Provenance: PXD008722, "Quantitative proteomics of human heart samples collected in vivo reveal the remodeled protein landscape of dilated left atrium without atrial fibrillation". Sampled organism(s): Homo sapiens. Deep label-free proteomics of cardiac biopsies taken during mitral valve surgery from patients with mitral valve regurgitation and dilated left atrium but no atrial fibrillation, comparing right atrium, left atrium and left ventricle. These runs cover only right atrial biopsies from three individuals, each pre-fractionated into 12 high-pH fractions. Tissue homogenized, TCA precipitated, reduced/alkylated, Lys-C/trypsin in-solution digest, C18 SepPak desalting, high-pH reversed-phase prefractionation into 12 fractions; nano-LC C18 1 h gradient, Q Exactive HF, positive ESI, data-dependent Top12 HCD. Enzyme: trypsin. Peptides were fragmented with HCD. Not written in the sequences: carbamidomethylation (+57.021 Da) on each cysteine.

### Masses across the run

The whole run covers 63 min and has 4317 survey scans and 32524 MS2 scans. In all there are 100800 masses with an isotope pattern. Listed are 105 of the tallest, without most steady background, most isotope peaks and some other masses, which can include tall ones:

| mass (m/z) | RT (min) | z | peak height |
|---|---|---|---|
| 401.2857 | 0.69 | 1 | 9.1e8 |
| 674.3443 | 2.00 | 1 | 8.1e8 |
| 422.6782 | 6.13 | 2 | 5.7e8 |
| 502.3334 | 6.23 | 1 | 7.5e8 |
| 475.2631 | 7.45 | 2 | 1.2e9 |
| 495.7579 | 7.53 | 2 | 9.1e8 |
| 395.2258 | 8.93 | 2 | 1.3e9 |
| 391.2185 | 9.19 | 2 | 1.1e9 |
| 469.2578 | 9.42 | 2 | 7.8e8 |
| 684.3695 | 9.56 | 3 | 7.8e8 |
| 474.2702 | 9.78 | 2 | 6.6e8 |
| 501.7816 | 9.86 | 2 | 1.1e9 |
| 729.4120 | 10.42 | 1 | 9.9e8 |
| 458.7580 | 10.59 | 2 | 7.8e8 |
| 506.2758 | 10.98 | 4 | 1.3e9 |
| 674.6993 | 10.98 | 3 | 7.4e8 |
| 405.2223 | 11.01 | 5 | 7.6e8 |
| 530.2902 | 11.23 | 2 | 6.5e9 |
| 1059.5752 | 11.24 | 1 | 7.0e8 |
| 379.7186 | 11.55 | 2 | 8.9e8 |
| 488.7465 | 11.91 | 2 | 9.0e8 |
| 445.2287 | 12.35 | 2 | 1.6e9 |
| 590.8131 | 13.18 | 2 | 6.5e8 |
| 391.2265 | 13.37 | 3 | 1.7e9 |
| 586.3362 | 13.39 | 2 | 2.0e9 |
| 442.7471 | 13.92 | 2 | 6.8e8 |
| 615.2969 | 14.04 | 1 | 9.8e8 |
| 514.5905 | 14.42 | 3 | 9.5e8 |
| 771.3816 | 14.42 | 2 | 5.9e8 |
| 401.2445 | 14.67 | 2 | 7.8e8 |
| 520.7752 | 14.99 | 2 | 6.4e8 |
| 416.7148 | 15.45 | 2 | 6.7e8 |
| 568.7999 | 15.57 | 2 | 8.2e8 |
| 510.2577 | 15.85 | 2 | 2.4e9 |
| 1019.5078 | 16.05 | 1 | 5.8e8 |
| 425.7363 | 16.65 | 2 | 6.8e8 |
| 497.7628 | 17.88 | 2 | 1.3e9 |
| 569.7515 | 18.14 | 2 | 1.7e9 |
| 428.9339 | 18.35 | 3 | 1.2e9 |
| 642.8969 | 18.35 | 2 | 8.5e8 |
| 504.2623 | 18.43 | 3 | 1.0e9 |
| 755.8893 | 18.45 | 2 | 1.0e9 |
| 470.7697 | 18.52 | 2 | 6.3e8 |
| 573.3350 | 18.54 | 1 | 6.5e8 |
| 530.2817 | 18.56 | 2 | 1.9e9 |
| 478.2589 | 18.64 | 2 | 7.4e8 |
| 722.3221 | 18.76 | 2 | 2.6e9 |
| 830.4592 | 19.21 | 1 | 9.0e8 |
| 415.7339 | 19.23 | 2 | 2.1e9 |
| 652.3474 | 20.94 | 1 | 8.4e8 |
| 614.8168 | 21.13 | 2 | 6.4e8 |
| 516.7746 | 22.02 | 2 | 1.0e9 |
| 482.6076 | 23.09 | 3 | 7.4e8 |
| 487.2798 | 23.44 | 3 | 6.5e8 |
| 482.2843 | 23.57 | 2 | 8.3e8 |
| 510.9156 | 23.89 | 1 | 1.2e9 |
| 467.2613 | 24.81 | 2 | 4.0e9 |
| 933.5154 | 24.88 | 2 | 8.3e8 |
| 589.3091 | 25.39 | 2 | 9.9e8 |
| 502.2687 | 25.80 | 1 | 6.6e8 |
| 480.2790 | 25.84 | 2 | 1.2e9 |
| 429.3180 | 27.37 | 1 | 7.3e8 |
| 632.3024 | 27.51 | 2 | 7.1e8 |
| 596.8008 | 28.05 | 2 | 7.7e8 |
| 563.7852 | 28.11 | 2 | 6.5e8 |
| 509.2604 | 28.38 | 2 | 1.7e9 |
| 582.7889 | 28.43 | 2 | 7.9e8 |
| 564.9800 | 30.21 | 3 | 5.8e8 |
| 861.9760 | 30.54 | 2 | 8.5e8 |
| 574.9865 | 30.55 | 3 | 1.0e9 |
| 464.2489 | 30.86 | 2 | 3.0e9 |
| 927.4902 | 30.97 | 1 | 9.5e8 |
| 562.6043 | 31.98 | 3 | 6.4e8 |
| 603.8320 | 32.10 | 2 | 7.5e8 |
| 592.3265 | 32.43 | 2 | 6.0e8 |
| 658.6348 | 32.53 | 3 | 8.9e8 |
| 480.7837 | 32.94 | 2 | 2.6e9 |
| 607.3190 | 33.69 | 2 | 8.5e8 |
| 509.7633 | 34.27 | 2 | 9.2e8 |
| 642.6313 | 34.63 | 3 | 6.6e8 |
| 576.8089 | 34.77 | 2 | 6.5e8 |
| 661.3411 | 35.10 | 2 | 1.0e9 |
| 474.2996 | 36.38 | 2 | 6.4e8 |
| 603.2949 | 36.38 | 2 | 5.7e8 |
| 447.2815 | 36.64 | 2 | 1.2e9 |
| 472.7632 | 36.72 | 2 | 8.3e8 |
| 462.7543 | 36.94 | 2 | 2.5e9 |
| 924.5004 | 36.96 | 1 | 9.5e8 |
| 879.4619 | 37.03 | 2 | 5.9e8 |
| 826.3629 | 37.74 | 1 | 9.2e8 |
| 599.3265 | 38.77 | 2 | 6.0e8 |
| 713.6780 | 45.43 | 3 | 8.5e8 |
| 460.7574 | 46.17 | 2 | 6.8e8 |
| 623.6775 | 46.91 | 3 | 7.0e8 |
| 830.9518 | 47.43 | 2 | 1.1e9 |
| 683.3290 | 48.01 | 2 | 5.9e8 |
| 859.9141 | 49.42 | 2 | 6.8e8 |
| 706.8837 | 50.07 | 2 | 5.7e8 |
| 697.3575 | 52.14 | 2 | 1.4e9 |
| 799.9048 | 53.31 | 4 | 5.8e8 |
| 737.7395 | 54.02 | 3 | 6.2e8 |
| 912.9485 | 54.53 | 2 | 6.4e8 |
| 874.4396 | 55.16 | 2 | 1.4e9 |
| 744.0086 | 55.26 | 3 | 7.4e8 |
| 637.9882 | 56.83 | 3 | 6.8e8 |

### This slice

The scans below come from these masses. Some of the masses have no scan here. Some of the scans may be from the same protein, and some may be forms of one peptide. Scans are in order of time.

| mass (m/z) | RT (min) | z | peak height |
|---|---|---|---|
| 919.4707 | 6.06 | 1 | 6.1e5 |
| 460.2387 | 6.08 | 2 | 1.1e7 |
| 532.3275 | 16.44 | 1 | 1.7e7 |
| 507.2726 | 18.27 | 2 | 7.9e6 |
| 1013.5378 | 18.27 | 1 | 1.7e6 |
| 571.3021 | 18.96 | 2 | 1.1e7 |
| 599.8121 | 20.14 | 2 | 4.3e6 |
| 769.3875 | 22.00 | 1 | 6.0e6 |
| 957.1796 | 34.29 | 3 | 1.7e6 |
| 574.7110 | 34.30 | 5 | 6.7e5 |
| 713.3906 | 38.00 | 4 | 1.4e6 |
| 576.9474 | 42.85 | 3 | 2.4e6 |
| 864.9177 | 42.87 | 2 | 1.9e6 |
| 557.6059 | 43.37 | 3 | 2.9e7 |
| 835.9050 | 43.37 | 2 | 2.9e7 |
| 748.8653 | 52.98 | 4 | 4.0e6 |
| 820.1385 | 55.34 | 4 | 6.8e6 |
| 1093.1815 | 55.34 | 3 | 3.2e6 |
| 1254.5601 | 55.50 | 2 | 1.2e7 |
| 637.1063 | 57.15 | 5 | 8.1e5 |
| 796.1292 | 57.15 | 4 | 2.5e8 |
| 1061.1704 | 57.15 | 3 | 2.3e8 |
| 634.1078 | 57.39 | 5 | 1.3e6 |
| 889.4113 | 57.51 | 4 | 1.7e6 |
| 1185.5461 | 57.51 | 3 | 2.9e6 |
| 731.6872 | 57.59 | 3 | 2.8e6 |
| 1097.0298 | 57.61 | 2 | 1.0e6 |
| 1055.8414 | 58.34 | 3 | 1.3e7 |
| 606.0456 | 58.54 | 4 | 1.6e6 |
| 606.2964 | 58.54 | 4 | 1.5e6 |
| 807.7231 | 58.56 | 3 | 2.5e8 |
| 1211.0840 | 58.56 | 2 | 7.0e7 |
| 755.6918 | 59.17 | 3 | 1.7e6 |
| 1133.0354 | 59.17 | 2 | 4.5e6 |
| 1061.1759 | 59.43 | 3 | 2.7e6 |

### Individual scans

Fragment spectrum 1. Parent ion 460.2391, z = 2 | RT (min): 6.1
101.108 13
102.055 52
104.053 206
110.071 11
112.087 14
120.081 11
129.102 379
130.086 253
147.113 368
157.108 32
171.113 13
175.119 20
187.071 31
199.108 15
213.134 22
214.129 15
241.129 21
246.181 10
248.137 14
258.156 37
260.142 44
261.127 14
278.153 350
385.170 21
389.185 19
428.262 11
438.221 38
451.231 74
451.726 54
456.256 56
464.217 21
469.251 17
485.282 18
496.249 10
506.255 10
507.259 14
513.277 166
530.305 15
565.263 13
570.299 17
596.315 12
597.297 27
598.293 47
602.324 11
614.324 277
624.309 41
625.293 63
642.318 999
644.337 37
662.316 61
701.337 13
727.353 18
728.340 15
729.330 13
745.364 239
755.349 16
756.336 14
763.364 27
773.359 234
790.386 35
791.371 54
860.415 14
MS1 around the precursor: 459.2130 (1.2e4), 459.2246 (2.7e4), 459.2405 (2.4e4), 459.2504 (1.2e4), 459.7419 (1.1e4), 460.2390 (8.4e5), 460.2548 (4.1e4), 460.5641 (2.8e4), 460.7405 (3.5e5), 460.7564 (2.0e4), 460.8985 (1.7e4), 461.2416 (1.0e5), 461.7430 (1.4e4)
Matches:
  RTPTGEMK - almost certain
What each peak is:
147.113	y1
278.153	y2
464.217	y4
565.263	y5
662.316	y6
763.364	y7
258.156	b2
456.256	b4
513.277	b5
642.318	b6
773.359	b7
129.102	y1-H2O
130.086	y1-NH3
260.142	y2-H2O
261.127	y2-NH3
389.185	y3-H2O
241.129	b2-NH3
496.249	b5-NH3
248.137	b5-H2O²⁺
624.309	b6-H2O
625.293	b6-NH3
755.349	b7-H2O
756.336	b7-NH3
428.262	a4
485.282	a5
614.324	a6
745.364	a7
451.231	p-H2O²⁺
451.726	p-NH3²⁺
171.113	internal-TP-CO
187.071	internal-GE
199.108	internal-TP
385.170	internal-PTGE
101.108	K immonium
102.055	E immonium
104.053	M immonium
112.087	R-NH3 immonium

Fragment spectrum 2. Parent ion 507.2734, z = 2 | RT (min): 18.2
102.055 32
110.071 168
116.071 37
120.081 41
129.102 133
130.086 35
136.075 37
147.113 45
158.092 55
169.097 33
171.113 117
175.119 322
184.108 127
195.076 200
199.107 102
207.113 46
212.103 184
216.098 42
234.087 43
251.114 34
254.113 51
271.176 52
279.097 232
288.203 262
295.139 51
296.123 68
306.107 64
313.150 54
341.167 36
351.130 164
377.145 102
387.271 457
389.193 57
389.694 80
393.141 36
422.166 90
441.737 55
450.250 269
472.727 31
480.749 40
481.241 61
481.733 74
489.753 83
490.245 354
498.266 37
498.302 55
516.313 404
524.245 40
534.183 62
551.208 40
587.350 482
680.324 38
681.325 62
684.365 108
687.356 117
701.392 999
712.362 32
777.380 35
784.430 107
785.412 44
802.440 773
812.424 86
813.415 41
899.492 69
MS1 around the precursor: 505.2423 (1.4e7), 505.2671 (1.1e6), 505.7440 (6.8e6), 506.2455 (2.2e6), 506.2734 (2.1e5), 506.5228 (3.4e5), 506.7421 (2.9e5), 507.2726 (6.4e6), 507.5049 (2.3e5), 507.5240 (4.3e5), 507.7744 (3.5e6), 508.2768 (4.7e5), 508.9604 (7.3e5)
Matches:
  NPTNAEVLR - almost certain
What each peak is:
175.119	y1
288.203	y2
387.271	y3
516.313	y4
587.350	y5
701.392	y6
802.440	y7
899.492	y8
450.250	y8²⁺
212.103	b2
313.150	b3
158.092	y1-NH3
271.176	y2-NH3
498.302	y4-H2O
684.365	y6-NH3
784.430	y7-H2O
785.412	y7-NH3
441.737	y8-NH3²⁺
195.076	b2-NH3
295.139	b3-H2O
296.123	b3-NH3
184.108	a2
498.266	p-H2O²⁺
171.113	internal-PT-CO
199.107	internal-PT
216.098	internal-TN
102.055	E immonium

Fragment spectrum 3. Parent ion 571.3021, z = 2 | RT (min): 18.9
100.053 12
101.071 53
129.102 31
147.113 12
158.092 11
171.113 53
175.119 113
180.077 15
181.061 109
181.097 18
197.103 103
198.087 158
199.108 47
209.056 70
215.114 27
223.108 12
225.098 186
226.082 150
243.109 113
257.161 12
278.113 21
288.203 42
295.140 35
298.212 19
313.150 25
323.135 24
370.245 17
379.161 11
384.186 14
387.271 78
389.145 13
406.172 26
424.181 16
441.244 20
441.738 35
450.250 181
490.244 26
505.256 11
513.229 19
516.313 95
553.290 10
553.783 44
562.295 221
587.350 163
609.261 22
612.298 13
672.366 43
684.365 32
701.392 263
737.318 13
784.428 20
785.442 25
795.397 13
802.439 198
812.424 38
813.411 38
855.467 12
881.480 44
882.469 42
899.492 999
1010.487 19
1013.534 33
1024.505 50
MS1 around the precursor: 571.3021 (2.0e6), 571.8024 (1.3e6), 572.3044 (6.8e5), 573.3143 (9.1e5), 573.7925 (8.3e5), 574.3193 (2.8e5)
Compared with scan 2, this peptide measures about 128.06 Da heavier. Shared peaks include that scan's y2, y3, y4, y5, y6, y7, y8 and y8²⁺.
Matches:
  QNPTNAEVLR - almost certain
What each peak is:
175.119	y1
288.203	y2
387.271	y3
516.313	y4
587.350	y5
701.392	y6
802.439	y7
899.492	y8
450.250	y8²⁺
1013.534	y9
243.109	b2
158.092	y1-NH3
370.245	y3-NH3
684.365	y6-NH3
784.428	y7-H2O
881.480	y8-H2O
882.469	y8-NH3
441.244	y8-H2O²⁺
441.738	y8-NH3²⁺
225.098	b2-H2O
226.082	b2-NH3
323.135	b3-NH3
424.181	b4-NH3
609.261	b6-NH3
737.318	b7-H2O
101.071	a1
215.114	a2
562.295	p-H2O²⁺
171.113	internal-PT-CO
181.097	internal-PT-H2O
199.108	internal-PT
295.140	internal-NPT-H2O
313.150	internal-NPT
384.186	internal-PTNA
513.229	internal-PTNAE
612.298	internal-PTNAEV

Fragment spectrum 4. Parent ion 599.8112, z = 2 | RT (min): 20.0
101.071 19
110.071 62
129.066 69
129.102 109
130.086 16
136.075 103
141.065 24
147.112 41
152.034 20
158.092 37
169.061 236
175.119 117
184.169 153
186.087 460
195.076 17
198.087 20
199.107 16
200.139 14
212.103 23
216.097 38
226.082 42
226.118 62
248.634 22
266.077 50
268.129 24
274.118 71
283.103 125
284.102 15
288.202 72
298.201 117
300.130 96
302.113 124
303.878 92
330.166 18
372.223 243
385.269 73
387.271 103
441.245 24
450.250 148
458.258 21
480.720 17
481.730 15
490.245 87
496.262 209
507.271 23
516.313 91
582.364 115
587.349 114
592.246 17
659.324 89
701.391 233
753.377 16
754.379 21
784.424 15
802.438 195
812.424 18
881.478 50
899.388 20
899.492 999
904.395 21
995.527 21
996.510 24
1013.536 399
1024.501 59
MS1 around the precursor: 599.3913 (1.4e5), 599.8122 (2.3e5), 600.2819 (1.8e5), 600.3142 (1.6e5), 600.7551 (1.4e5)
Relative to scan 3, the neutral mass is about 57.02 Da heavier. The peaks in common include that scan's y3, y4, y5, y6, y7, y8, y8²⁺ and y9. Shifted by that mass: that scan's b2 to 300.130 (b3 here).
Matches:
  GQNPTNAEVLR - almost certain
What each peak is:
175.119	y1
288.202	y2
387.271	y3
516.313	y4
587.349	y5
701.391	y6
802.438	y7
899.492	y8
450.250	y8²⁺
1013.536	y9
507.271	y9²⁺
186.087	b2
300.130	b3
1024.501	b10
784.424	y7-H2O
881.478	y8-H2O
441.245	y8-H2O²⁺
995.527	y9-H2O
996.510	y9-NH3
169.061	b2-NH3
283.103	b3-NH3
158.092	a2
198.087	internal-TN-H2O
199.107	internal-PT
212.103	internal-NP
216.097	internal-TN
101.071	Q immonium

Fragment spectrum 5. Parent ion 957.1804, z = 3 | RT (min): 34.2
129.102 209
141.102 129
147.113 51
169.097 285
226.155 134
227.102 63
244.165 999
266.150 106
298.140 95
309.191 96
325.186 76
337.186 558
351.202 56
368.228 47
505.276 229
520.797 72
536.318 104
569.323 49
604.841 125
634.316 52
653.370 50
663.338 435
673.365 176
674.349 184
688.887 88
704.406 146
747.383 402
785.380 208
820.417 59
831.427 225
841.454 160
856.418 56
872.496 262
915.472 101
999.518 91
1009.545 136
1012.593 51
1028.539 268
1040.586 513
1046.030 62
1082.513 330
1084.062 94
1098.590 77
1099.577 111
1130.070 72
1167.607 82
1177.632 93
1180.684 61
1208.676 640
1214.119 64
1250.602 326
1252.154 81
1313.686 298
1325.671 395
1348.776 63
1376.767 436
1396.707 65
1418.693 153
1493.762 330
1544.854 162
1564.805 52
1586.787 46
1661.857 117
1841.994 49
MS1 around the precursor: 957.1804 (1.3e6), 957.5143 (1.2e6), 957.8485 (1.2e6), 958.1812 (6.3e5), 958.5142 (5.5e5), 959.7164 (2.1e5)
Matches:
  AKPAPAPAPAPAPAPAPAPEAPKEPAFDPK - almost certain
What each peak is:
147.113	y1
244.165	y2
674.349	y6
1028.539	y9
1099.577	y10
1325.671	y12
663.338	y12²⁺
1396.707	y13
1493.762	y14
747.383	y14²⁺
1564.805	y15
1661.857	y16
831.427	y16²⁺
915.472	y18²⁺
999.518	y20²⁺
1167.607	y24²⁺
368.228	b4
536.318	b6
704.406	b8
872.496	b10
1040.586	b12
520.797	b12²⁺
569.323	b13²⁺
1208.676	b14
604.841	b14²⁺
653.370	b15²⁺
1376.767	b16
688.887	b16²⁺
1544.854	b18
1841.994	b21
1098.590	b24²⁺
1313.686	b28²⁺
129.102	y1-H2O
226.155	y2-H2O
785.380	y7-H2O
351.202	b4-NH3
1012.593	a12
1180.684	a14
1348.776	a16
141.102	internal-PA-CO
169.097	internal-PA
227.102	internal-PE
266.150	internal-PAP
298.140	internal-APE
337.186	internal-PAPA
505.276	internal-PAPAPA

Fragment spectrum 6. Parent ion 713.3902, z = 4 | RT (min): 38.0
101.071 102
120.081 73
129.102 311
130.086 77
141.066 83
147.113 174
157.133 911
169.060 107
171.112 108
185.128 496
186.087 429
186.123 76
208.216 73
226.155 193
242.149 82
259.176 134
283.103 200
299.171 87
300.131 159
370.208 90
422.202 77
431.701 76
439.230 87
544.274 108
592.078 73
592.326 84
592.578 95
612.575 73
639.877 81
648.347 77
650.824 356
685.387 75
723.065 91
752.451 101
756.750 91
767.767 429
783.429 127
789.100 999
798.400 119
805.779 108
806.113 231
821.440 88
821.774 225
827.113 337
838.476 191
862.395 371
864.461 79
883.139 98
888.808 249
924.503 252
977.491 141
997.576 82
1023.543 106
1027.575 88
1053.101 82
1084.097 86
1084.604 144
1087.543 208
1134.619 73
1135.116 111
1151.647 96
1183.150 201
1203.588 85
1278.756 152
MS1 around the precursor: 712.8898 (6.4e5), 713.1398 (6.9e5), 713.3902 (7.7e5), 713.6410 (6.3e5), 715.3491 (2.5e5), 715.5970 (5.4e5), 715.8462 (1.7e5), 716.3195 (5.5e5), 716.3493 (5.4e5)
Matches:
  ALGQNPTNAEVLRVLGKPKPEEM[Oxidation]NVK selected as M+2 - highly likely
What each peak is:
147.113	y1
862.395	y7
431.701	y7²⁺
1087.543	y9
544.274	y9²⁺
1084.097	y19²⁺
723.065	y19³⁺
1134.619	y20²⁺
756.750	y20³⁺
1183.150	y21²⁺
789.100	y21³⁺
827.113	y22³⁺
888.808	y24³⁺
185.128	b2
242.149	b3
370.208	b4
129.102	y1-H2O
130.086	y1-NH3
798.400	y7-CH4SO
1023.543	y9-CH4SO
1151.647	y10-CH4SO
157.133	a2
171.112	internal-LG
186.087	internal-GQ
186.123	internal-GK
226.155	internal-KP
299.171	internal-LGQ
300.131	internal-GQN
101.071	Q immonium
1084.604	y19²⁺ 13C
1135.116	y20²⁺ 13C

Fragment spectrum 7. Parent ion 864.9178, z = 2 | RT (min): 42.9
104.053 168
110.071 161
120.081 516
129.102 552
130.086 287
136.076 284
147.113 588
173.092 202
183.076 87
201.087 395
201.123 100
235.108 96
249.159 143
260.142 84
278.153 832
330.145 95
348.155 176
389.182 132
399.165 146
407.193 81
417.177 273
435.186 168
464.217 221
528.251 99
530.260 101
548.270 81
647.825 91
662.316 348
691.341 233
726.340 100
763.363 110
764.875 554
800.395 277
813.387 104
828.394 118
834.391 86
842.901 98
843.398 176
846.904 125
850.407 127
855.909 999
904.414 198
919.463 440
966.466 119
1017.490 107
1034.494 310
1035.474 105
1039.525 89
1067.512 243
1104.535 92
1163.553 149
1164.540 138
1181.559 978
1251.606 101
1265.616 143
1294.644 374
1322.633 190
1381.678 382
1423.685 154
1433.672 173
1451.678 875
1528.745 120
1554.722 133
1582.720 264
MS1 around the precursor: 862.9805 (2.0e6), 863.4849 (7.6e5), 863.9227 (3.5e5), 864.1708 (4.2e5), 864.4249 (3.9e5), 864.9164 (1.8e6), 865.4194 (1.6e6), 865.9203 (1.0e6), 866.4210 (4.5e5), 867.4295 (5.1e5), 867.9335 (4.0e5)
Compared with scan 1, this peptide measures about 809.36 Da heavier. The peaks in common include that scan's y1, y2, y4, y6 and y7. Moved by the same mass: scan 1's b2 to 1067.512 (b9 here), b4 to 1265.616 (b11 here), b5 to 1322.633 (b12 here), b6 to 1451.678 (b13 here), b7 to 1582.720 (b14 here).
Matches:
  EAFSLFDRTPTGEMK - almost certain
What each peak is:
147.113	y1
278.153	y2
407.193	y3
464.217	y4
662.316	y6
763.363	y7
919.463	y8
1034.494	y9
1181.559	y10
1294.644	y11
647.825	y11²⁺
1381.678	y12
691.341	y12²⁺
1528.745	y13
764.875	y13²⁺
800.395	y14²⁺
201.087	b2
348.155	b3
435.186	b4
548.270	b5
966.466	b8
1067.512	b9
1265.616	b11
1322.633	b12
1451.678	b13
726.340	b13²⁺
1582.720	b14
129.102	y1-H2O
130.086	y1-NH3
260.142	y2-H2O
389.182	y3-H2O
1163.553	y10-H2O
1164.540	y10-NH3
183.076	b2-H2O
330.145	b3-H2O
417.177	b4-H2O
530.260	b5-H2O
1433.672	b13-H2O
173.092	a2
1039.525	a9
1423.685	a13
1554.722	a14
855.909	p-H2O²⁺
201.123	internal-SL
235.108	internal-FS
104.053	M immonium
120.081	F immonium

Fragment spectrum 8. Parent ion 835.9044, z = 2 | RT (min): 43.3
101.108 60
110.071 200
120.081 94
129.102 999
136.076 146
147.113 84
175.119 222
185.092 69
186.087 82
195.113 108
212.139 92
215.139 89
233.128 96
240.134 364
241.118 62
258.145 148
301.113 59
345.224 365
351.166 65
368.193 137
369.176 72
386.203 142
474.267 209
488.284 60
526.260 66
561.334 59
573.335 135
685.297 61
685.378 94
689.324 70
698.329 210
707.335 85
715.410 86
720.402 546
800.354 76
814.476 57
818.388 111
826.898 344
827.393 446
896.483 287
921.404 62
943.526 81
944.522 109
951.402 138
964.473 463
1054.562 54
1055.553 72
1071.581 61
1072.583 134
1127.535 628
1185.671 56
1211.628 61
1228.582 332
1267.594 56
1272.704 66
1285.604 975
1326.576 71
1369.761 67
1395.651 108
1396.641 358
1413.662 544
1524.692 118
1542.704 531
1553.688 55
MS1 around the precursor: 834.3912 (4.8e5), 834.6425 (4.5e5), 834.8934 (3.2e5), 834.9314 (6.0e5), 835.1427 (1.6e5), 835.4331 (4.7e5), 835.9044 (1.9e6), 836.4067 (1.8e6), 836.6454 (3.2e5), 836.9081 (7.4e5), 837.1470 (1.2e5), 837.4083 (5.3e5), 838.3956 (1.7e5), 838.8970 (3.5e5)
Matches:
  KEQGTYEDFVEGLR - almost certain
What each peak is:
175.119	y1
345.224	y3
474.267	y4
573.335	y5
720.402	y6
964.473	y8
1127.535	y9
1228.582	y10
1285.604	y11
1413.662	y12
1542.704	y13
258.145	b2
386.203	b3
707.335	b6
951.402	b8
1326.576	b11
1267.594	y11-H2O
1395.651	y12-H2O
1396.641	y12-NH3
698.329	y12-H2O²⁺
1524.692	y13-H2O
240.134	b2-H2O
241.118	b2-NH3
368.193	b3-H2O
369.176	b3-NH3
526.260	b5-H2O
689.324	b6-H2O
101.108	a1
826.898	p-H2O²⁺
827.393	p-NH3²⁺
186.087	internal-QG
120.081	F immonium
136.076	Y immonium

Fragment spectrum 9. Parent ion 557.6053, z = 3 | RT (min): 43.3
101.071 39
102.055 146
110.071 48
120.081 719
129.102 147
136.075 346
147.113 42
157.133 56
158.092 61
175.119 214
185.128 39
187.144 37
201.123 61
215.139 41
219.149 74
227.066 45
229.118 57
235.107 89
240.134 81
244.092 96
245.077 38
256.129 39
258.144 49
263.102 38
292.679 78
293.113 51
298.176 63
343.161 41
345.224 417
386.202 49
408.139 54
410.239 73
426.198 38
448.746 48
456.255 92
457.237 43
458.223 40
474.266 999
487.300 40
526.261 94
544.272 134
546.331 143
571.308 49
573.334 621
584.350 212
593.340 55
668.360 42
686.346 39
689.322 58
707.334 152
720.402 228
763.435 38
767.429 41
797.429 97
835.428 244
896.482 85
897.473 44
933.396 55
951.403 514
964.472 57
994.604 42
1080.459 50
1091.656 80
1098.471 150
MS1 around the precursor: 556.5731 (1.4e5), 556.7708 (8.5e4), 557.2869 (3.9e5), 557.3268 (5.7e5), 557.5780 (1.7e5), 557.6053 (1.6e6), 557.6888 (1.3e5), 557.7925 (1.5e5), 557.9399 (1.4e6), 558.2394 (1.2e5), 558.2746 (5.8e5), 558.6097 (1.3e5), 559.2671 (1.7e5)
The same neutral mass as scan 8, in a different charge state and at about the same time. The peaks in common include scan 8's b6, b8, y1, y3, y4, y5, y6 and y8.
Matches:
  KEQGTYEDFVEGLR - almost certain
What each peak is:
175.119	y1
345.224	y3
474.266	y4
573.334	y5
720.402	y6
835.428	y7
964.472	y8
258.144	b2
386.202	b3
544.272	b5
707.334	b6
951.403	b8
1098.471	b9
158.092	y1-NH3
456.255	y4-H2O
457.237	y4-NH3
240.134	b2-H2O
426.198	b4-NH3
526.261	b5-H2O
689.322	b6-H2O
933.396	b8-H2O
1080.459	b9-H2O
201.123	internal-VE-CO
227.066	internal-ED-H2O
229.118	internal-VE
235.107	internal-DF-CO
245.077	internal-ED
263.102	internal-DF
293.113	internal-YE
408.139	internal-YED
101.071	Q immonium
102.055	E immonium
120.081	F immonium
136.075	Y immonium

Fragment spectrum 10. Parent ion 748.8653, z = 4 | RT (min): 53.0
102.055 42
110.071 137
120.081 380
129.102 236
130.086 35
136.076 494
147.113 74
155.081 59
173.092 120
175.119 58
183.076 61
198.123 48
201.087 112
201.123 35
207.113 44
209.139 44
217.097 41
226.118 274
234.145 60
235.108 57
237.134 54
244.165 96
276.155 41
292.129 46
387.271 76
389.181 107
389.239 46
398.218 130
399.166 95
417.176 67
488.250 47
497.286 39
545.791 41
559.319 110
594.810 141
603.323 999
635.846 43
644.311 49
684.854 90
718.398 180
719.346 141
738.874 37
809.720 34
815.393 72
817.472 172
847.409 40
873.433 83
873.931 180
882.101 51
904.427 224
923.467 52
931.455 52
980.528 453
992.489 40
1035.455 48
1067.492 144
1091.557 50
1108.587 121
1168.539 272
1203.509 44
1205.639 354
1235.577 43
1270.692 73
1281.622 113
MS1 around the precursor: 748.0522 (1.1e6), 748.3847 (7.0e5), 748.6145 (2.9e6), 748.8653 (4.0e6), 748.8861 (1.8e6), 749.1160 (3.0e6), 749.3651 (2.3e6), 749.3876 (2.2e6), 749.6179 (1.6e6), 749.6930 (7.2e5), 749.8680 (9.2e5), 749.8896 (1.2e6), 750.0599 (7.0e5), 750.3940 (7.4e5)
Matches:
  EAFSLFDRTPTGEMKITYGQCGDVLR selected as M+1 - almost certain
What each peak is:
175.119	y1
387.271	y3
559.319	y5
719.346	y6
847.409	y7
904.427	y8
1067.492	y9
1168.539	y10
1281.622	y11
815.393	y21³⁺
882.101	y23³⁺
201.087	b2
183.076	b2-H2O
417.176	b4-H2O
102.055	a1
173.092	a2
120.081	F immonium
136.076	Y immonium

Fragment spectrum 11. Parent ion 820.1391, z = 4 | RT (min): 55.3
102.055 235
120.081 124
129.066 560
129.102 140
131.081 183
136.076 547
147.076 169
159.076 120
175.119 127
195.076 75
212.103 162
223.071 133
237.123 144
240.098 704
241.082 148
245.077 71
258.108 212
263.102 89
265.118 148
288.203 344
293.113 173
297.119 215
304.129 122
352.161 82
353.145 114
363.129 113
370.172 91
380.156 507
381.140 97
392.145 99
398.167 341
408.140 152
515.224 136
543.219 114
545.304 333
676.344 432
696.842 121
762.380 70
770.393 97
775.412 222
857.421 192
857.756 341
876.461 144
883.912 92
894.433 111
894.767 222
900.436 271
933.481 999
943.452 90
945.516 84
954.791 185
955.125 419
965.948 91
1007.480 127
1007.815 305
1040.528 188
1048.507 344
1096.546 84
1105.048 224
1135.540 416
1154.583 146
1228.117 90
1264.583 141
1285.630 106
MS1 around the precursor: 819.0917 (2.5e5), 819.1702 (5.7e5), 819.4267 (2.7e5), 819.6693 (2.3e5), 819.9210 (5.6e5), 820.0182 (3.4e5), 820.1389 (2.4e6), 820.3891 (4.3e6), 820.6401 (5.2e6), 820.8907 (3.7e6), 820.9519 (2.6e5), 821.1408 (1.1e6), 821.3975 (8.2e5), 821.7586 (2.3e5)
Matches:
  EQGTYEDFVEGLRVFDKESN[Deamidated]GTVMGAELR - almost certain
What each peak is:
175.119	y1
288.203	y2
545.304	y5
676.344	y6
775.412	y7
876.461	y8
933.481	y9
1048.507	y10
1135.540	y11
1264.583	y12
696.842	y13²⁺
1040.528	y19²⁺
1105.048	y20²⁺
1154.583	y21²⁺
1228.117	y22²⁺
1285.630	y23²⁺
857.421	y23³⁺
900.436	y24³⁺
954.791	y25³⁺
258.108	b2
1007.480	b17²⁺
240.098	b2-H2O
241.082	b2-NH3
297.119	b3-H2O
398.167	b4-H2O
102.055	a1
129.066	internal-GA
131.081	internal-GT-CO
159.076	internal-GT
237.123	internal-TY-CO
245.077	internal-ED
263.102	internal-DF
265.118	internal-TY
293.113	internal-YE
392.145	internal-EDF
408.140	internal-YED
120.081	F immonium
136.076	Y immonium
857.756	y23³⁺ 13C
955.125	y25³⁺ 13C

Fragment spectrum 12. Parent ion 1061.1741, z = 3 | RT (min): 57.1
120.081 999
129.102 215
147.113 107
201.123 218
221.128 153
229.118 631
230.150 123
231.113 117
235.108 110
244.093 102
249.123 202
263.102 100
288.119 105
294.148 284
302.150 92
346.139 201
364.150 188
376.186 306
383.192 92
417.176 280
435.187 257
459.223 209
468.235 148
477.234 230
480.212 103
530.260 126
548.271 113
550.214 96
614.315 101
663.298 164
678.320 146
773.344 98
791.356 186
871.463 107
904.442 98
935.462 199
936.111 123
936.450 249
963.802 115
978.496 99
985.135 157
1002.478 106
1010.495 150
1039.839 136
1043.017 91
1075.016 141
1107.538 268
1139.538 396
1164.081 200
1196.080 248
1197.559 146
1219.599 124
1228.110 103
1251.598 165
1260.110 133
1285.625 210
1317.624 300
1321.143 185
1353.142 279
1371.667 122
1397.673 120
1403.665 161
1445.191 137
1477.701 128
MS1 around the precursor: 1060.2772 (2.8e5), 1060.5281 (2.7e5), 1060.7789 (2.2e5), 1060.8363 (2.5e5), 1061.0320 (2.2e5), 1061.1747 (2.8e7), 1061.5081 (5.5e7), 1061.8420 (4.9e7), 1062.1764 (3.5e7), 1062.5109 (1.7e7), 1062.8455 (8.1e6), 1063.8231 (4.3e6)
Matches:
  IDFTADQIEEFKEAFSLFDRTPTGEM[Oxidation]K - almost certain
What each peak is:
147.113	y1
294.148	y2
480.212	y4
935.462	y8
468.235	y8²⁺
1197.559	y10
1397.673	y12
1010.495	y17²⁺
1075.016	y18²⁺
1139.538	y19²⁺
1196.080	y20²⁺
1260.110	y21²⁺
1317.624	y22²⁺
1353.142	y23²⁺
1403.665	y24²⁺
936.111	y24³⁺
985.135	y25³⁺
229.118	b2
376.186	b3
477.234	b4
548.271	b5
663.298	b6
791.356	b7
904.442	b8
129.102	y1-H2O
230.150	y2-CH4SO
614.315	y6-CH4SO
871.463	y8-CH4SO
978.496	y17-CH4SO²⁺
1043.017	y18-CH4SO²⁺
1107.538	y19-CH4SO²⁺
1164.081	y20-CH4SO²⁺
1228.110	y21-CH4SO²⁺
1251.598	y21-NH3²⁺
1285.625	y22-CH4SO²⁺
1321.143	y23-CH4SO²⁺
1371.667	y24-CH4SO²⁺
459.223	b4-H2O
530.260	b5-H2O
773.344	b7-H2O
201.123	a2
1039.839	p-CH4SO³⁺
221.128	internal-FT-CO
231.113	internal-FT-H2O
235.108	internal-FS
244.093	internal-DQ
249.123	internal-FT
263.102	internal-DF
288.119	internal-TAD
346.139	internal-DFT-H2O
364.150	internal-DFT
435.187	internal-DFTA
120.081	F immonium
936.450	y24³⁺ 13C

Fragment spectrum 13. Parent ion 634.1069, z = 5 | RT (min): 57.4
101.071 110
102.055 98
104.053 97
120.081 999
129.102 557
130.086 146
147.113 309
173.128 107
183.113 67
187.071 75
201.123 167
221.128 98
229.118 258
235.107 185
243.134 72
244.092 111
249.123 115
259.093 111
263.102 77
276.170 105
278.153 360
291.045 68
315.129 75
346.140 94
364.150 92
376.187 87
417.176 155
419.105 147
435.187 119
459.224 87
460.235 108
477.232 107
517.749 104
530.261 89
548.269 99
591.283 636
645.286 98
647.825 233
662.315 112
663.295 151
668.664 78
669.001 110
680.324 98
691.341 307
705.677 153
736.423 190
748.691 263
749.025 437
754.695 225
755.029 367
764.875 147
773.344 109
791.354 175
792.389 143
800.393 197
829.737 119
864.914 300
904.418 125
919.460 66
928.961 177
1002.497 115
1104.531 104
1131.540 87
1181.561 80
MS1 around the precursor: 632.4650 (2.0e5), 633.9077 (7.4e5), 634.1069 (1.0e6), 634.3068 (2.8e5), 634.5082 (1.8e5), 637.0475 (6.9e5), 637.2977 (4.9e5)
Matches:
  IDFTADQIEEFKEAFSLFDRTPTGEMK selected as M+1 - almost certain
What each peak is:
147.113	y1
278.153	y2
662.315	y6
919.460	y8
460.235	y8²⁺
517.749	y9²⁺
1181.561	y10
591.283	y10²⁺
647.825	y11²⁺
691.341	y12²⁺
764.875	y13²⁺
800.393	y14²⁺
864.914	y15²⁺
928.961	y16²⁺
1002.497	y17²⁺
668.664	y17³⁺
1131.540	y19²⁺
754.695	y19³⁺
792.389	y20³⁺
229.118	b2
376.187	b3
477.232	b4
548.269	b5
663.295	b6
791.354	b7
129.102	y1-H2O
130.086	y1-NH3
459.224	b4-H2O
530.261	b5-H2O
645.286	b6-H2O
773.344	b7-H2O
201.123	a2
187.071	internal-AD
221.128	internal-FT-CO
235.107	internal-FS
243.134	internal-IE
244.092	internal-DQ
249.123	internal-FT
259.093	internal-EE
263.102	internal-DF
276.170	internal-FK
315.129	internal-ADQ
346.140	internal-DFT-H2O
364.150	internal-DFT
435.187	internal-DFTA
101.071	Q immonium
102.055	E immonium
104.053	M immonium
120.081	F immonium
669.001	y17³⁺ 13C
755.029	y19³⁺ 13C

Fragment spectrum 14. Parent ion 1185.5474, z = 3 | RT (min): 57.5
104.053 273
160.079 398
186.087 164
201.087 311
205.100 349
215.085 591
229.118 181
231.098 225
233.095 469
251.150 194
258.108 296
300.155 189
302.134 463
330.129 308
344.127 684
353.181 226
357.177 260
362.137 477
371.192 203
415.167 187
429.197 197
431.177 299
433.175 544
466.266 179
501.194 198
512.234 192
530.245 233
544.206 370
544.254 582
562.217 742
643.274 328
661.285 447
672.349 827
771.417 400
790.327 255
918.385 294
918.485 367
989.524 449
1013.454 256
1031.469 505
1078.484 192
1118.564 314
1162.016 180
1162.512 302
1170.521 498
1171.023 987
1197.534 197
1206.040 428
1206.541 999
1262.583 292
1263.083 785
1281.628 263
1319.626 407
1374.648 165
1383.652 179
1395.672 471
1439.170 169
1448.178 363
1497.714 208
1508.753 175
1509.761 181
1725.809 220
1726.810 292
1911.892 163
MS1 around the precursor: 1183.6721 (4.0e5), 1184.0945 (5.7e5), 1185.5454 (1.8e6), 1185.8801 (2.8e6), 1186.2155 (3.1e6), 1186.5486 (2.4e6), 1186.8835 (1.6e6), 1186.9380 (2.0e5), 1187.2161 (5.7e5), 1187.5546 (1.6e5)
Matches:
  MTEAEVEQLLAGQEDANGCINYEAFVKHIMSG - almost certain
What each peak is:
544.254	y5
672.349	y6
771.417	y7
918.485	y8
989.524	y9
1118.564	y10
1281.628	y11
1395.672	y12
1508.753	y13
1725.809	y15
1013.454	y18²⁺
1170.521	y21²⁺
1206.040	y22²⁺
1262.583	y23²⁺
233.095	b2
362.137	b3
433.175	b4
562.217	b5
661.285	b6
790.327	b7
918.385	b8
1031.469	b9
1162.016	y21-NH3²⁺
1197.534	y22-NH3²⁺
1374.648	y25-NH3²⁺
1439.170	y26-NH3²⁺
215.085	b2-H2O
344.127	b3-H2O
415.167	b4-H2O
544.206	b5-H2O
643.274	b6-H2O
1383.652	b13-NH3
205.100	a2
186.087	internal-GQ
201.087	internal-EA
229.118	internal-EV
231.098	internal-TE
251.150	internal-HI
258.108	internal-EQ
300.155	internal-AEV
302.134	internal-TEA
330.129	internal-EAE
353.181	internal-EQL-H2O
357.177	internal-VEQ
371.192	internal-EQL
429.197	internal-EAEV
431.177	internal-TEAE
104.053	M immonium
1162.512	y21-NH3²⁺ 13C
1171.023	y21²⁺ 13C
1206.541	y22²⁺ 13C
1263.083	y23²⁺ 13C
1509.761	y13 13C
1726.810	y15 13C

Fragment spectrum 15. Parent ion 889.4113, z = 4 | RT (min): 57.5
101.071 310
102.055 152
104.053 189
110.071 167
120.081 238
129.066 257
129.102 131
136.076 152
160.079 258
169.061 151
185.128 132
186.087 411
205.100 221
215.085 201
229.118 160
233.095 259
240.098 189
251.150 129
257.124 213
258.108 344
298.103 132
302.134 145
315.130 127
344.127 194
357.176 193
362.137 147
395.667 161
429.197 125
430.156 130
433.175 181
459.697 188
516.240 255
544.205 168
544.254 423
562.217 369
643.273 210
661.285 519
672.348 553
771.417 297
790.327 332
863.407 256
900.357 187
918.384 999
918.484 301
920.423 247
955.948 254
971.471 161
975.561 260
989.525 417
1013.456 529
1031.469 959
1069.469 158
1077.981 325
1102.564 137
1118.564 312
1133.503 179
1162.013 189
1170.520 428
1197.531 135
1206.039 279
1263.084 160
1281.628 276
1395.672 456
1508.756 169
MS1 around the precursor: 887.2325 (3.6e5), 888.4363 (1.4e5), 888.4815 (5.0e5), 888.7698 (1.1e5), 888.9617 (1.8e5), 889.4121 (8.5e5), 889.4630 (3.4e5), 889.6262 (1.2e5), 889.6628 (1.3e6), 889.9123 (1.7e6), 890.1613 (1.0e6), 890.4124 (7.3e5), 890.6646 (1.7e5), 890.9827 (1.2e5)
Same neutral mass as scan 14, at another charge and at about the same time. Recurring here: scan 14's y9, y10, y11, y12, y13, y18²⁺, y21²⁺ and y22²⁺.
Matches:
  MTEAEVEQLLAGQEDANGCINYEAFVKHIMSG - almost certain
What each peak is:
544.254	y5
672.348	y6
771.417	y7
918.484	y8
989.525	y9
1118.564	y10
1281.628	y11
1395.672	y12
1508.756	y13
863.407	y15²⁺
920.423	y16²⁺
955.948	y17²⁺
1013.456	y18²⁺
1077.981	y19²⁺
1170.520	y21²⁺
1206.039	y22²⁺
233.095	b2
362.137	b3
433.175	b4
562.217	b5
661.285	b6
790.327	b7
918.384	b8
1031.469	b9
1069.469	y19-NH3²⁺
1133.503	y20-NH3²⁺
1162.013	y21-NH3²⁺
1197.531	y22-NH3²⁺
215.085	b2-H2O
344.127	b3-H2O
544.205	b5-H2O
643.273	b6-H2O
205.100	a2
129.066	internal-AG
185.128	internal-LA
186.087	internal-GQ
229.118	internal-EV
240.098	internal-EQ-H2O
251.150	internal-HI
257.124	internal-AGQ
258.108	internal-EQ
302.134	internal-TEA
315.130	internal-GQE
357.176	internal-VEQ
429.197	internal-EAEV
430.156	internal-GQED
101.071	Q immonium
102.055	E immonium
104.053	M immonium
110.071	H immonium
120.081	F immonium
136.076	Y immonium

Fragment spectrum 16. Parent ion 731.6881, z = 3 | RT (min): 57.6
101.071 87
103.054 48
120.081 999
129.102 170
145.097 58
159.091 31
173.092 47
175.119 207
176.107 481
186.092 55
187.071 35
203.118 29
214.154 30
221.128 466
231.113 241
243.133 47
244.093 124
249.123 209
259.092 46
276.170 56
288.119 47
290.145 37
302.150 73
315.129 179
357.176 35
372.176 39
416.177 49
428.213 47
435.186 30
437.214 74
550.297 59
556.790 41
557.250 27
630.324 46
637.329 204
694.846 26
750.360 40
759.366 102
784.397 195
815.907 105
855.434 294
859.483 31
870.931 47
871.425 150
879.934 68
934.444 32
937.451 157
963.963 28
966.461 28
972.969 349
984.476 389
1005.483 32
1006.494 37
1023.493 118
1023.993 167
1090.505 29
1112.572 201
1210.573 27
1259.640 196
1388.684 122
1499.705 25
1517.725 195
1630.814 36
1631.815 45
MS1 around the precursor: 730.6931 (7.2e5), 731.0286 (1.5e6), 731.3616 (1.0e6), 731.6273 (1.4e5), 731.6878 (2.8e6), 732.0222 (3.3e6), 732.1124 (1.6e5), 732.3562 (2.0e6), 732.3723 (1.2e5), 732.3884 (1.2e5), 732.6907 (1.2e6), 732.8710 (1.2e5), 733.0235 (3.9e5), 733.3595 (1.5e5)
Matches:
  FTADQIEEFKEAFSLFDR - almost certain
What each peak is:
175.119	y1
290.145	y2
437.214	y3
550.297	y4
637.329	y5
784.397	y6
855.434	y7
984.476	y8
1112.572	y9
556.790	y9²⁺
1259.640	y10
630.324	y10²⁺
1388.684	y11
694.846	y11²⁺
1517.725	y12
759.366	y12²⁺
1630.814	y13
815.907	y13²⁺
879.934	y14²⁺
937.451	y15²⁺
972.969	y16²⁺
1023.493	y17²⁺
249.123	b2
435.186	b4
966.461	y8-H2O
1499.705	y12-H2O
750.360	y12-H2O²⁺
870.931	y14-H2O²⁺
871.425	y14-NH3²⁺
963.963	y16-H2O²⁺
231.113	b2-H2O
302.150	b3-H2O
221.128	a2
145.097	internal-TA-CO
173.092	internal-TA
187.071	internal-AD
243.133	internal-IE
244.093	internal-DQ
259.092	internal-EE
276.170	internal-FK
288.119	internal-TAD
315.129	internal-ADQ
357.176	internal-DQI
372.176	internal-IEE
416.177	internal-TADQ
428.213	internal-ADQI
101.071	Q immonium
120.081	F immonium
1023.993	y17²⁺ 13C
1631.815	y13 13C

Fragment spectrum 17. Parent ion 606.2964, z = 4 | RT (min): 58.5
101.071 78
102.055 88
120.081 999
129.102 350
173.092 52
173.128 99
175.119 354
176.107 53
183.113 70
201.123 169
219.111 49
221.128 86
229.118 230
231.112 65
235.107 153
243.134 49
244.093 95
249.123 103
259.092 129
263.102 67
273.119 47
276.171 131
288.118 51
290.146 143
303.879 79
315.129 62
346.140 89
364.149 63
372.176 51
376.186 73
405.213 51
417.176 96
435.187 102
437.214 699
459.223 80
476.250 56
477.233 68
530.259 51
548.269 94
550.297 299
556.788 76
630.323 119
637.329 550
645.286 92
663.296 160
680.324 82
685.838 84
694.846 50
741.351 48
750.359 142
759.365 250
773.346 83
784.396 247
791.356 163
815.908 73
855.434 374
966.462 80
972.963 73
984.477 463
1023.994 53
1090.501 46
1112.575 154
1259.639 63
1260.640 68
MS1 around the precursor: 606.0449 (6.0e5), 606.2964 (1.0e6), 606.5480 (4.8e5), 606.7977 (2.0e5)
Matches:
  IDFTADQIEEFKEAFSLFDR selected as M+1 - almost certain
What each peak is:
175.119	y1
290.146	y2
437.214	y3
219.111	y3²⁺
550.297	y4
637.329	y5
784.396	y6
855.434	y7
984.477	y8
1112.575	y9
556.788	y9²⁺
1259.639	y10
630.323	y10²⁺
694.846	y11²⁺
759.365	y12²⁺
815.908	y13²⁺
972.963	y16²⁺
229.118	b2
376.186	b3
477.233	b4
548.269	b5
663.296	b6
791.356	b7
273.119	y2-NH3
966.462	y8-H2O
685.838	y11-H2O²⁺
750.359	y12-H2O²⁺
459.223	b4-H2O
530.259	b5-H2O
645.286	b6-H2O
773.346	b7-H2O
201.123	a2
173.092	internal-TA
221.128	internal-FT-CO
231.112	internal-FT-H2O
235.107	internal-FS
243.134	internal-IE
244.093	internal-DQ
249.123	internal-FT
259.092	internal-EE
263.102	internal-DF
276.171	internal-FK
288.118	internal-TAD
315.129	internal-ADQ
346.140	internal-DFT-H2O
364.149	internal-DFT
372.176	internal-IEE
405.213	internal-EFK
435.187	internal-DFTA
476.250	internal-FKEA
101.071	Q immonium
102.055	E immonium
120.081	F immonium
1260.640	y10 13C

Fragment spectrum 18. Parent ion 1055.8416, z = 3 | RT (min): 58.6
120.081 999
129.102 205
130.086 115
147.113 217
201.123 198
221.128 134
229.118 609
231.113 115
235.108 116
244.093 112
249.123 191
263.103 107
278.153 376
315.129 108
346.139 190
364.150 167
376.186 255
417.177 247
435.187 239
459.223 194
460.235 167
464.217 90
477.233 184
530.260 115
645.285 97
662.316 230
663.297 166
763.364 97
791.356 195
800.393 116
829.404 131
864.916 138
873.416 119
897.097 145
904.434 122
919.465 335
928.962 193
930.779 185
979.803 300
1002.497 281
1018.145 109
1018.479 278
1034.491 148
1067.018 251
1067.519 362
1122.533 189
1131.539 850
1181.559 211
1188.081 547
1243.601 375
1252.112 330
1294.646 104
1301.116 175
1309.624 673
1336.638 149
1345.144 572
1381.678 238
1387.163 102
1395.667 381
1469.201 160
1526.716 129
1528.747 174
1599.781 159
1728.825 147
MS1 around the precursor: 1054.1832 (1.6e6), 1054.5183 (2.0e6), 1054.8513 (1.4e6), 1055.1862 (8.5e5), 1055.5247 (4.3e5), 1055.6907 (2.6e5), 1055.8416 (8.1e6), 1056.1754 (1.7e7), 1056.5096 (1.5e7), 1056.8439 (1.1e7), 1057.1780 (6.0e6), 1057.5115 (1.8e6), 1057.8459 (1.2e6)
Compared with scan 12, the neutral mass is about 16.00 Da lighter. Shared peaks include scan 12's b2, b3, b4, b6, b7, b8 and y1. Moved by the same mass, divided by the ion's charge: scan 12's y2 to 278.153, y4 to 464.217, y8 to 919.465, y8²⁺ to 460.235, y10 to 1181.559.
Matches:
  IDFTADQIEEFKEAFSLFDRTPTGEMK - almost certain
What each peak is:
147.113	y1
278.153	y2
464.217	y4
662.316	y6
763.364	y7
919.465	y8
460.235	y8²⁺
1034.491	y9
1181.559	y10
1294.646	y11
1381.678	y12
1528.747	y13
1599.781	y14
800.393	y14²⁺
1728.825	y15
864.916	y15²⁺
928.962	y16²⁺
1002.497	y17²⁺
1067.018	y18²⁺
1131.539	y19²⁺
1188.081	y20²⁺
1252.112	y21²⁺
1309.624	y22²⁺
1345.144	y23²⁺
1395.667	y24²⁺
930.779	y24³⁺
1469.201	y25²⁺
979.803	y25³⁺
1526.716	y26²⁺
1018.145	y26³⁺
229.118	b2
376.186	b3
477.233	b4
663.297	b6
791.356	b7
904.434	b8
1301.116	b22²⁺
129.102	y1-H2O
130.086	y1-NH3
1122.533	y19-H2O²⁺
1336.638	y23-NH3²⁺
1387.163	y24-NH3²⁺
459.223	b4-H2O
530.260	b5-H2O
645.285	b6-H2O
1243.601	b21-H2O²⁺
201.123	a2
221.128	internal-FT-CO
231.113	internal-FT-H2O
235.108	internal-FS
244.093	internal-DQ
249.123	internal-FT
263.103	internal-DF
315.129	internal-ADQ
346.139	internal-DFT-H2O
364.150	internal-DFT
435.187	internal-DFTA
120.081	F immonium
1018.479	y26³⁺ 13C
1067.519	y18²⁺ 13C

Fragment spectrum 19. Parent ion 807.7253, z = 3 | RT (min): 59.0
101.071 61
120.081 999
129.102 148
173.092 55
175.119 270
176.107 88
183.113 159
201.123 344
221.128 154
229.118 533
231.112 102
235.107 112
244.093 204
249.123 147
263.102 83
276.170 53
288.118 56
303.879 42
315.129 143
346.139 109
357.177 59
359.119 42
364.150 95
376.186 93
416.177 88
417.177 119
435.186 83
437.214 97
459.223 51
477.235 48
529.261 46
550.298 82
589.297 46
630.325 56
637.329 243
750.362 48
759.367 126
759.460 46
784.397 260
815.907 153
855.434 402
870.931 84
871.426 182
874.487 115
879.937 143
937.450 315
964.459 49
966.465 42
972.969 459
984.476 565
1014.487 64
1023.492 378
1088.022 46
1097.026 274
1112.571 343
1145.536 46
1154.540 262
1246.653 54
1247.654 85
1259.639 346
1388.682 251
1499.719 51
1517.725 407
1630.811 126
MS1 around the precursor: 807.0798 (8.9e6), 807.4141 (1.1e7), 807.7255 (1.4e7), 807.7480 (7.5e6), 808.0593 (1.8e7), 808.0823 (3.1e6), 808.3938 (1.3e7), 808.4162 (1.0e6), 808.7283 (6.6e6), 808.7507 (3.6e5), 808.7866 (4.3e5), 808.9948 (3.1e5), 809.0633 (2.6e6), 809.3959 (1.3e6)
Against scan 16, this peptide measures about 228.11 Da heavier. Recurring here: scan 16's y12, y12²⁺, y13, y13²⁺, y14²⁺, y15²⁺, y16²⁺ and y17²⁺. Moved by the same mass: that scan's b2 to 477.235 (b4 here).
Matches:
  IDFTADQIEEFKEAFSLFDR - almost certain
What each peak is:
175.119	y1
437.214	y3
550.298	y4
637.329	y5
784.397	y6
855.434	y7
984.476	y8
1112.571	y9
1259.639	y10
630.325	y10²⁺
1388.682	y11
1517.725	y12
759.367	y12²⁺
1630.811	y13
815.907	y13²⁺
879.937	y14²⁺
937.450	y15²⁺
972.969	y16²⁺
1023.492	y17²⁺
1097.026	y18²⁺
1154.540	y19²⁺
229.118	b2
376.186	b3
477.235	b4
966.465	y8-H2O
1499.719	y12-H2O
750.362	y12-H2O²⁺
870.931	y14-H2O²⁺
871.426	y14-NH3²⁺
964.459	y16-NH3²⁺
1014.487	y17-H2O²⁺
1088.022	y18-H2O²⁺
1145.536	y19-H2O²⁺
459.223	b4-H2O
201.123	a2
173.092	internal-TA
221.128	internal-FT-CO
231.112	internal-FT-H2O
235.107	internal-FS
244.093	internal-DQ
249.123	internal-FT
263.102	internal-DF
276.170	internal-FK
288.118	internal-TAD
315.129	internal-ADQ
346.139	internal-DFT-H2O
357.177	internal-DQI
364.150	internal-DFT
416.177	internal-TADQ
435.186	internal-DFTA
101.071	Q immonium
120.081	F immonium

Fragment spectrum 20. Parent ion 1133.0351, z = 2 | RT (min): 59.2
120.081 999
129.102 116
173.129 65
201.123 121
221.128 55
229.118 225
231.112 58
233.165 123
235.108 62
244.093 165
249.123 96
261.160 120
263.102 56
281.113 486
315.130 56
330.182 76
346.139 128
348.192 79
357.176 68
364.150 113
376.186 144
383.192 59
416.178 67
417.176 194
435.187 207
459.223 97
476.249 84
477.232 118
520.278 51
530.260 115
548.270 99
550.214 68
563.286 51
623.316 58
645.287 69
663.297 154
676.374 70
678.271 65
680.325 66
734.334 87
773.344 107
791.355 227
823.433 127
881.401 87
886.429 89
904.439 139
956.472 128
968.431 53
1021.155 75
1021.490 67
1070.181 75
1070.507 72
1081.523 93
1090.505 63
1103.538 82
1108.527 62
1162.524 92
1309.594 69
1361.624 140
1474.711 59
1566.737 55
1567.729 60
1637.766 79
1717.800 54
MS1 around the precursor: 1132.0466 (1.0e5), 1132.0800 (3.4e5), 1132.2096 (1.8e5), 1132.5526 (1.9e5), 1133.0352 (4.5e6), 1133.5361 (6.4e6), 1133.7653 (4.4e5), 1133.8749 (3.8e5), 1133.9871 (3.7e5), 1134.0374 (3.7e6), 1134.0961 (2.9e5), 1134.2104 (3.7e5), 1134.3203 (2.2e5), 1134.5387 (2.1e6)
Relative to scan 19, this peptide measures about 156.10 Da lighter. The peaks in common include scan 19's b2, b3 and b4. Moved by the same mass: that scan's y3 to 281.113 (y2 here), y9 to 956.472 (y8 here), y10 to 1103.538 (y9 here), y12 to 1361.624 (y11 here), y13 to 1474.711 (y12 here).
Matches:
  IDFTADQIEEFKEAFSLFD - almost certain
What each peak is:
281.113	y2
956.472	y8
1103.538	y9
1361.624	y11
1474.711	y12
1717.800	y14
229.118	b2
376.186	b3
477.232	b4
548.270	b5
663.297	b6
791.355	b7
904.439	b8
1162.524	b10
1309.594	b11
1566.737	b13
1637.766	b14
263.102	y2-H2O
459.223	b4-H2O
530.260	b5-H2O
645.287	b6-H2O
773.344	b7-H2O
886.429	b8-H2O
201.123	a2
348.192	a3
520.278	a5
221.128	internal-FT-CO
231.112	internal-FT-H2O
233.165	internal-LF-CO
235.108	internal-FS
244.093	internal-DQ
249.123	internal-FT
261.160	internal-LF
315.130	internal-ADQ
346.139	internal-DFT-H2O
357.176	internal-DQI
364.150	internal-DFT
416.178	internal-TADQ
435.187	internal-DFTA
476.249	internal-FKEA
120.081	F immonium
1567.729	b13 13C

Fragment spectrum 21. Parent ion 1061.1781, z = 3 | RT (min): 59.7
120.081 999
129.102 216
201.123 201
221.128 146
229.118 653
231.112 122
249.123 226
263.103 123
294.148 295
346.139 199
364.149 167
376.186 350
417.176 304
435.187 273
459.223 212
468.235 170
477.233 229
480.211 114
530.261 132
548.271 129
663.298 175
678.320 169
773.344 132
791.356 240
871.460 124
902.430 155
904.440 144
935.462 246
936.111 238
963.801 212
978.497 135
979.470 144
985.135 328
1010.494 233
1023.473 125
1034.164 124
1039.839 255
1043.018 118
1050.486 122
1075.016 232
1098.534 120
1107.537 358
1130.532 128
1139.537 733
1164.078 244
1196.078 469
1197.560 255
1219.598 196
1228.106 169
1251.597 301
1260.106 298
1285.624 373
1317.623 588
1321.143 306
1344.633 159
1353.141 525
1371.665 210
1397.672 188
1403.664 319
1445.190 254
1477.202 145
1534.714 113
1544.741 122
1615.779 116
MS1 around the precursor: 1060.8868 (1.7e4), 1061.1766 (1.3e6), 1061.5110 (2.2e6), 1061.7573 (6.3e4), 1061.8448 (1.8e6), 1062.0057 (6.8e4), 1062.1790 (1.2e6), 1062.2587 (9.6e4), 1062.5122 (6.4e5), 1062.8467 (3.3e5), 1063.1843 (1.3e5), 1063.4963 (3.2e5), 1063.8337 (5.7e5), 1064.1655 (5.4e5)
Same precursor as scan 12, but 3 min later. Recurring here: scan 12's y19²⁺, y20²⁺, y21²⁺, y22²⁺, y23²⁺, y24²⁺, y24³⁺ and y25³⁺.
Matches:
  IDFTADQIEEFKEAFSLFDRTPTGEM[Oxidation]K - almost certain
What each peak is:
294.148	y2
480.211	y4
935.462	y8
468.235	y8²⁺
1050.486	y9
1197.560	y10
1397.672	y12
1544.741	y13
1615.779	y14
1010.494	y17²⁺
1075.016	y18²⁺
1139.537	y19²⁺
1196.078	y20²⁺
1260.106	y21²⁺
1317.623	y22²⁺
1353.141	y23²⁺
1403.664	y24²⁺
936.111	y24³⁺
1477.202	y25²⁺
985.135	y25³⁺
1534.714	y26²⁺
1023.473	y26³⁺
229.118	b2
376.186	b3
477.233	b4
548.271	b5
663.298	b6
791.356	b7
904.440	b8
129.102	y1-H2O
871.460	y8-CH4SO
978.497	y17-CH4SO²⁺
1043.018	y18-CH4SO²⁺
1107.537	y19-CH4SO²⁺
1130.532	y19-H2O²⁺
1164.078	y20-CH4SO²⁺
1228.106	y21-CH4SO²⁺
1251.597	y21-NH3²⁺
1285.624	y22-CH4SO²⁺
1321.143	y23-CH4SO²⁺
1344.633	y23-NH3²⁺
1371.665	y24-CH4SO²⁺
1445.190	y25-CH4SO²⁺
459.223	b4-H2O
530.261	b5-H2O
773.344	b7-H2O
201.123	a2
1039.839	p-CH4SO³⁺
221.128	internal-FT-CO
231.112	internal-FT-H2O
249.123	internal-FT
263.103	internal-DF
346.139	internal-DFT-H2O
364.149	internal-DFT
435.187	internal-DFTA
120.081	F immonium

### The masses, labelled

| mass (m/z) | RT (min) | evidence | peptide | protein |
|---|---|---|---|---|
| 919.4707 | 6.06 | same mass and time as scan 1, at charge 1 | RTPTGEMK | MYL4 |
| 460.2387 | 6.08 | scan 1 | RTPTGEMK | MYL4 |
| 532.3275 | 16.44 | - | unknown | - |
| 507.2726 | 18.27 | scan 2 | NPTNAEVLR | MYL4 |
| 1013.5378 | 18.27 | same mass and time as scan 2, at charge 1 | NPTNAEVLR | MYL4 |
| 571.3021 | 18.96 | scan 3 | QNPTNAEVLR | MYL4 |
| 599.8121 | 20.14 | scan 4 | GQNPTNAEVLR | MYL4 |
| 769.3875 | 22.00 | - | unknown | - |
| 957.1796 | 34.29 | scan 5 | AKPAPAPAPAPAPAPAPAPEAPKEPAFDPK | MYL4 |
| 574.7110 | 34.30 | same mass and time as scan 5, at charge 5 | AKPAPAPAPAPAPAPAPAPEAPKEPAFDPK | MYL4 |
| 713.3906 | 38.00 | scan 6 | ALGQNPTNAEVLRVLGKPKPEEM[Oxidation]NVK selected as M+2 | MYL4 |
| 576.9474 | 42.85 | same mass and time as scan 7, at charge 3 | EAFSLFDRTPTGEMK | MYL4 |
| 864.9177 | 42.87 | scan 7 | EAFSLFDRTPTGEMK | MYL4 |
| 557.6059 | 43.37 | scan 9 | KEQGTYEDFVEGLR | MYL4 |
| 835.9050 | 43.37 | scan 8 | KEQGTYEDFVEGLR | MYL4 |
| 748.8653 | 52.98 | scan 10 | EAFSLFDRTPTGEMKITYGQCGDVLR selected as M+1 | MYL4 |
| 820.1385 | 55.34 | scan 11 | EQGTYEDFVEGLRVFDKESN[Deamidated]GTVMGAELR | MYL4 |
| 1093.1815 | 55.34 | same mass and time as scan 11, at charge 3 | EQGTYEDFVEGLRVFDKESN[Deamidated]GTVMGAELR | MYL4 |
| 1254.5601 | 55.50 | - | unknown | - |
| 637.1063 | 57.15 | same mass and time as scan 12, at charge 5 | IDFTADQIEEFKEAFSLFDRTPTGEM[Oxidation]K | MYL4 |
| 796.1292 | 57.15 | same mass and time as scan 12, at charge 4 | IDFTADQIEEFKEAFSLFDRTPTGEM[Oxidation]K | MYL4 |
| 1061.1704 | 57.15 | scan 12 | IDFTADQIEEFKEAFSLFDRTPTGEM[Oxidation]K | MYL4 |
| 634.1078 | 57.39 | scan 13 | IDFTADQIEEFKEAFSLFDRTPTGEMK selected as M+1 | MYL4 |
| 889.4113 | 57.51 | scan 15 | MTEAEVEQLLAGQEDANGCINYEAFVKHIMSG | MYL4 |
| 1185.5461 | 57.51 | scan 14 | MTEAEVEQLLAGQEDANGCINYEAFVKHIMSG | MYL4 |
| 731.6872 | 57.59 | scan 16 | FTADQIEEFKEAFSLFDR | MYL4 |
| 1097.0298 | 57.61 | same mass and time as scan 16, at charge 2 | FTADQIEEFKEAFSLFDR | MYL4 |
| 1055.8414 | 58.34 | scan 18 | IDFTADQIEEFKEAFSLFDRTPTGEMK | MYL4 |
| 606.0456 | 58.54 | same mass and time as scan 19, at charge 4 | IDFTADQIEEFKEAFSLFDR | MYL4 |
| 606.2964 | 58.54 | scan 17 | IDFTADQIEEFKEAFSLFDR selected as M+1 | MYL4 |
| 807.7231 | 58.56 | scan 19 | IDFTADQIEEFKEAFSLFDR | MYL4 |
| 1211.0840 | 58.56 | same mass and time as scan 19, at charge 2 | IDFTADQIEEFKEAFSLFDR | MYL4 |
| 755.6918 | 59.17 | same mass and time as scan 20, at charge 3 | IDFTADQIEEFKEAFSLFD | MYL4 |
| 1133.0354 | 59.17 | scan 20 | IDFTADQIEEFKEAFSLFD | MYL4 |
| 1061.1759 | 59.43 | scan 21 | IDFTADQIEEFKEAFSLFDRTPTGEM[Oxidation]K | MYL4 |

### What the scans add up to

- Scans 1, 2, 3, 4, 5, 6, 7, 8, 9, 10, 11, 12, 13, 14, 15, 16, 17, 18, 19, 20 and 21: 15 peptides of Myosin light chain 4 (MYL4, P12829). These scans cover residues 13-42, 46-109, 127-156 and 166-197 of its 197 residues.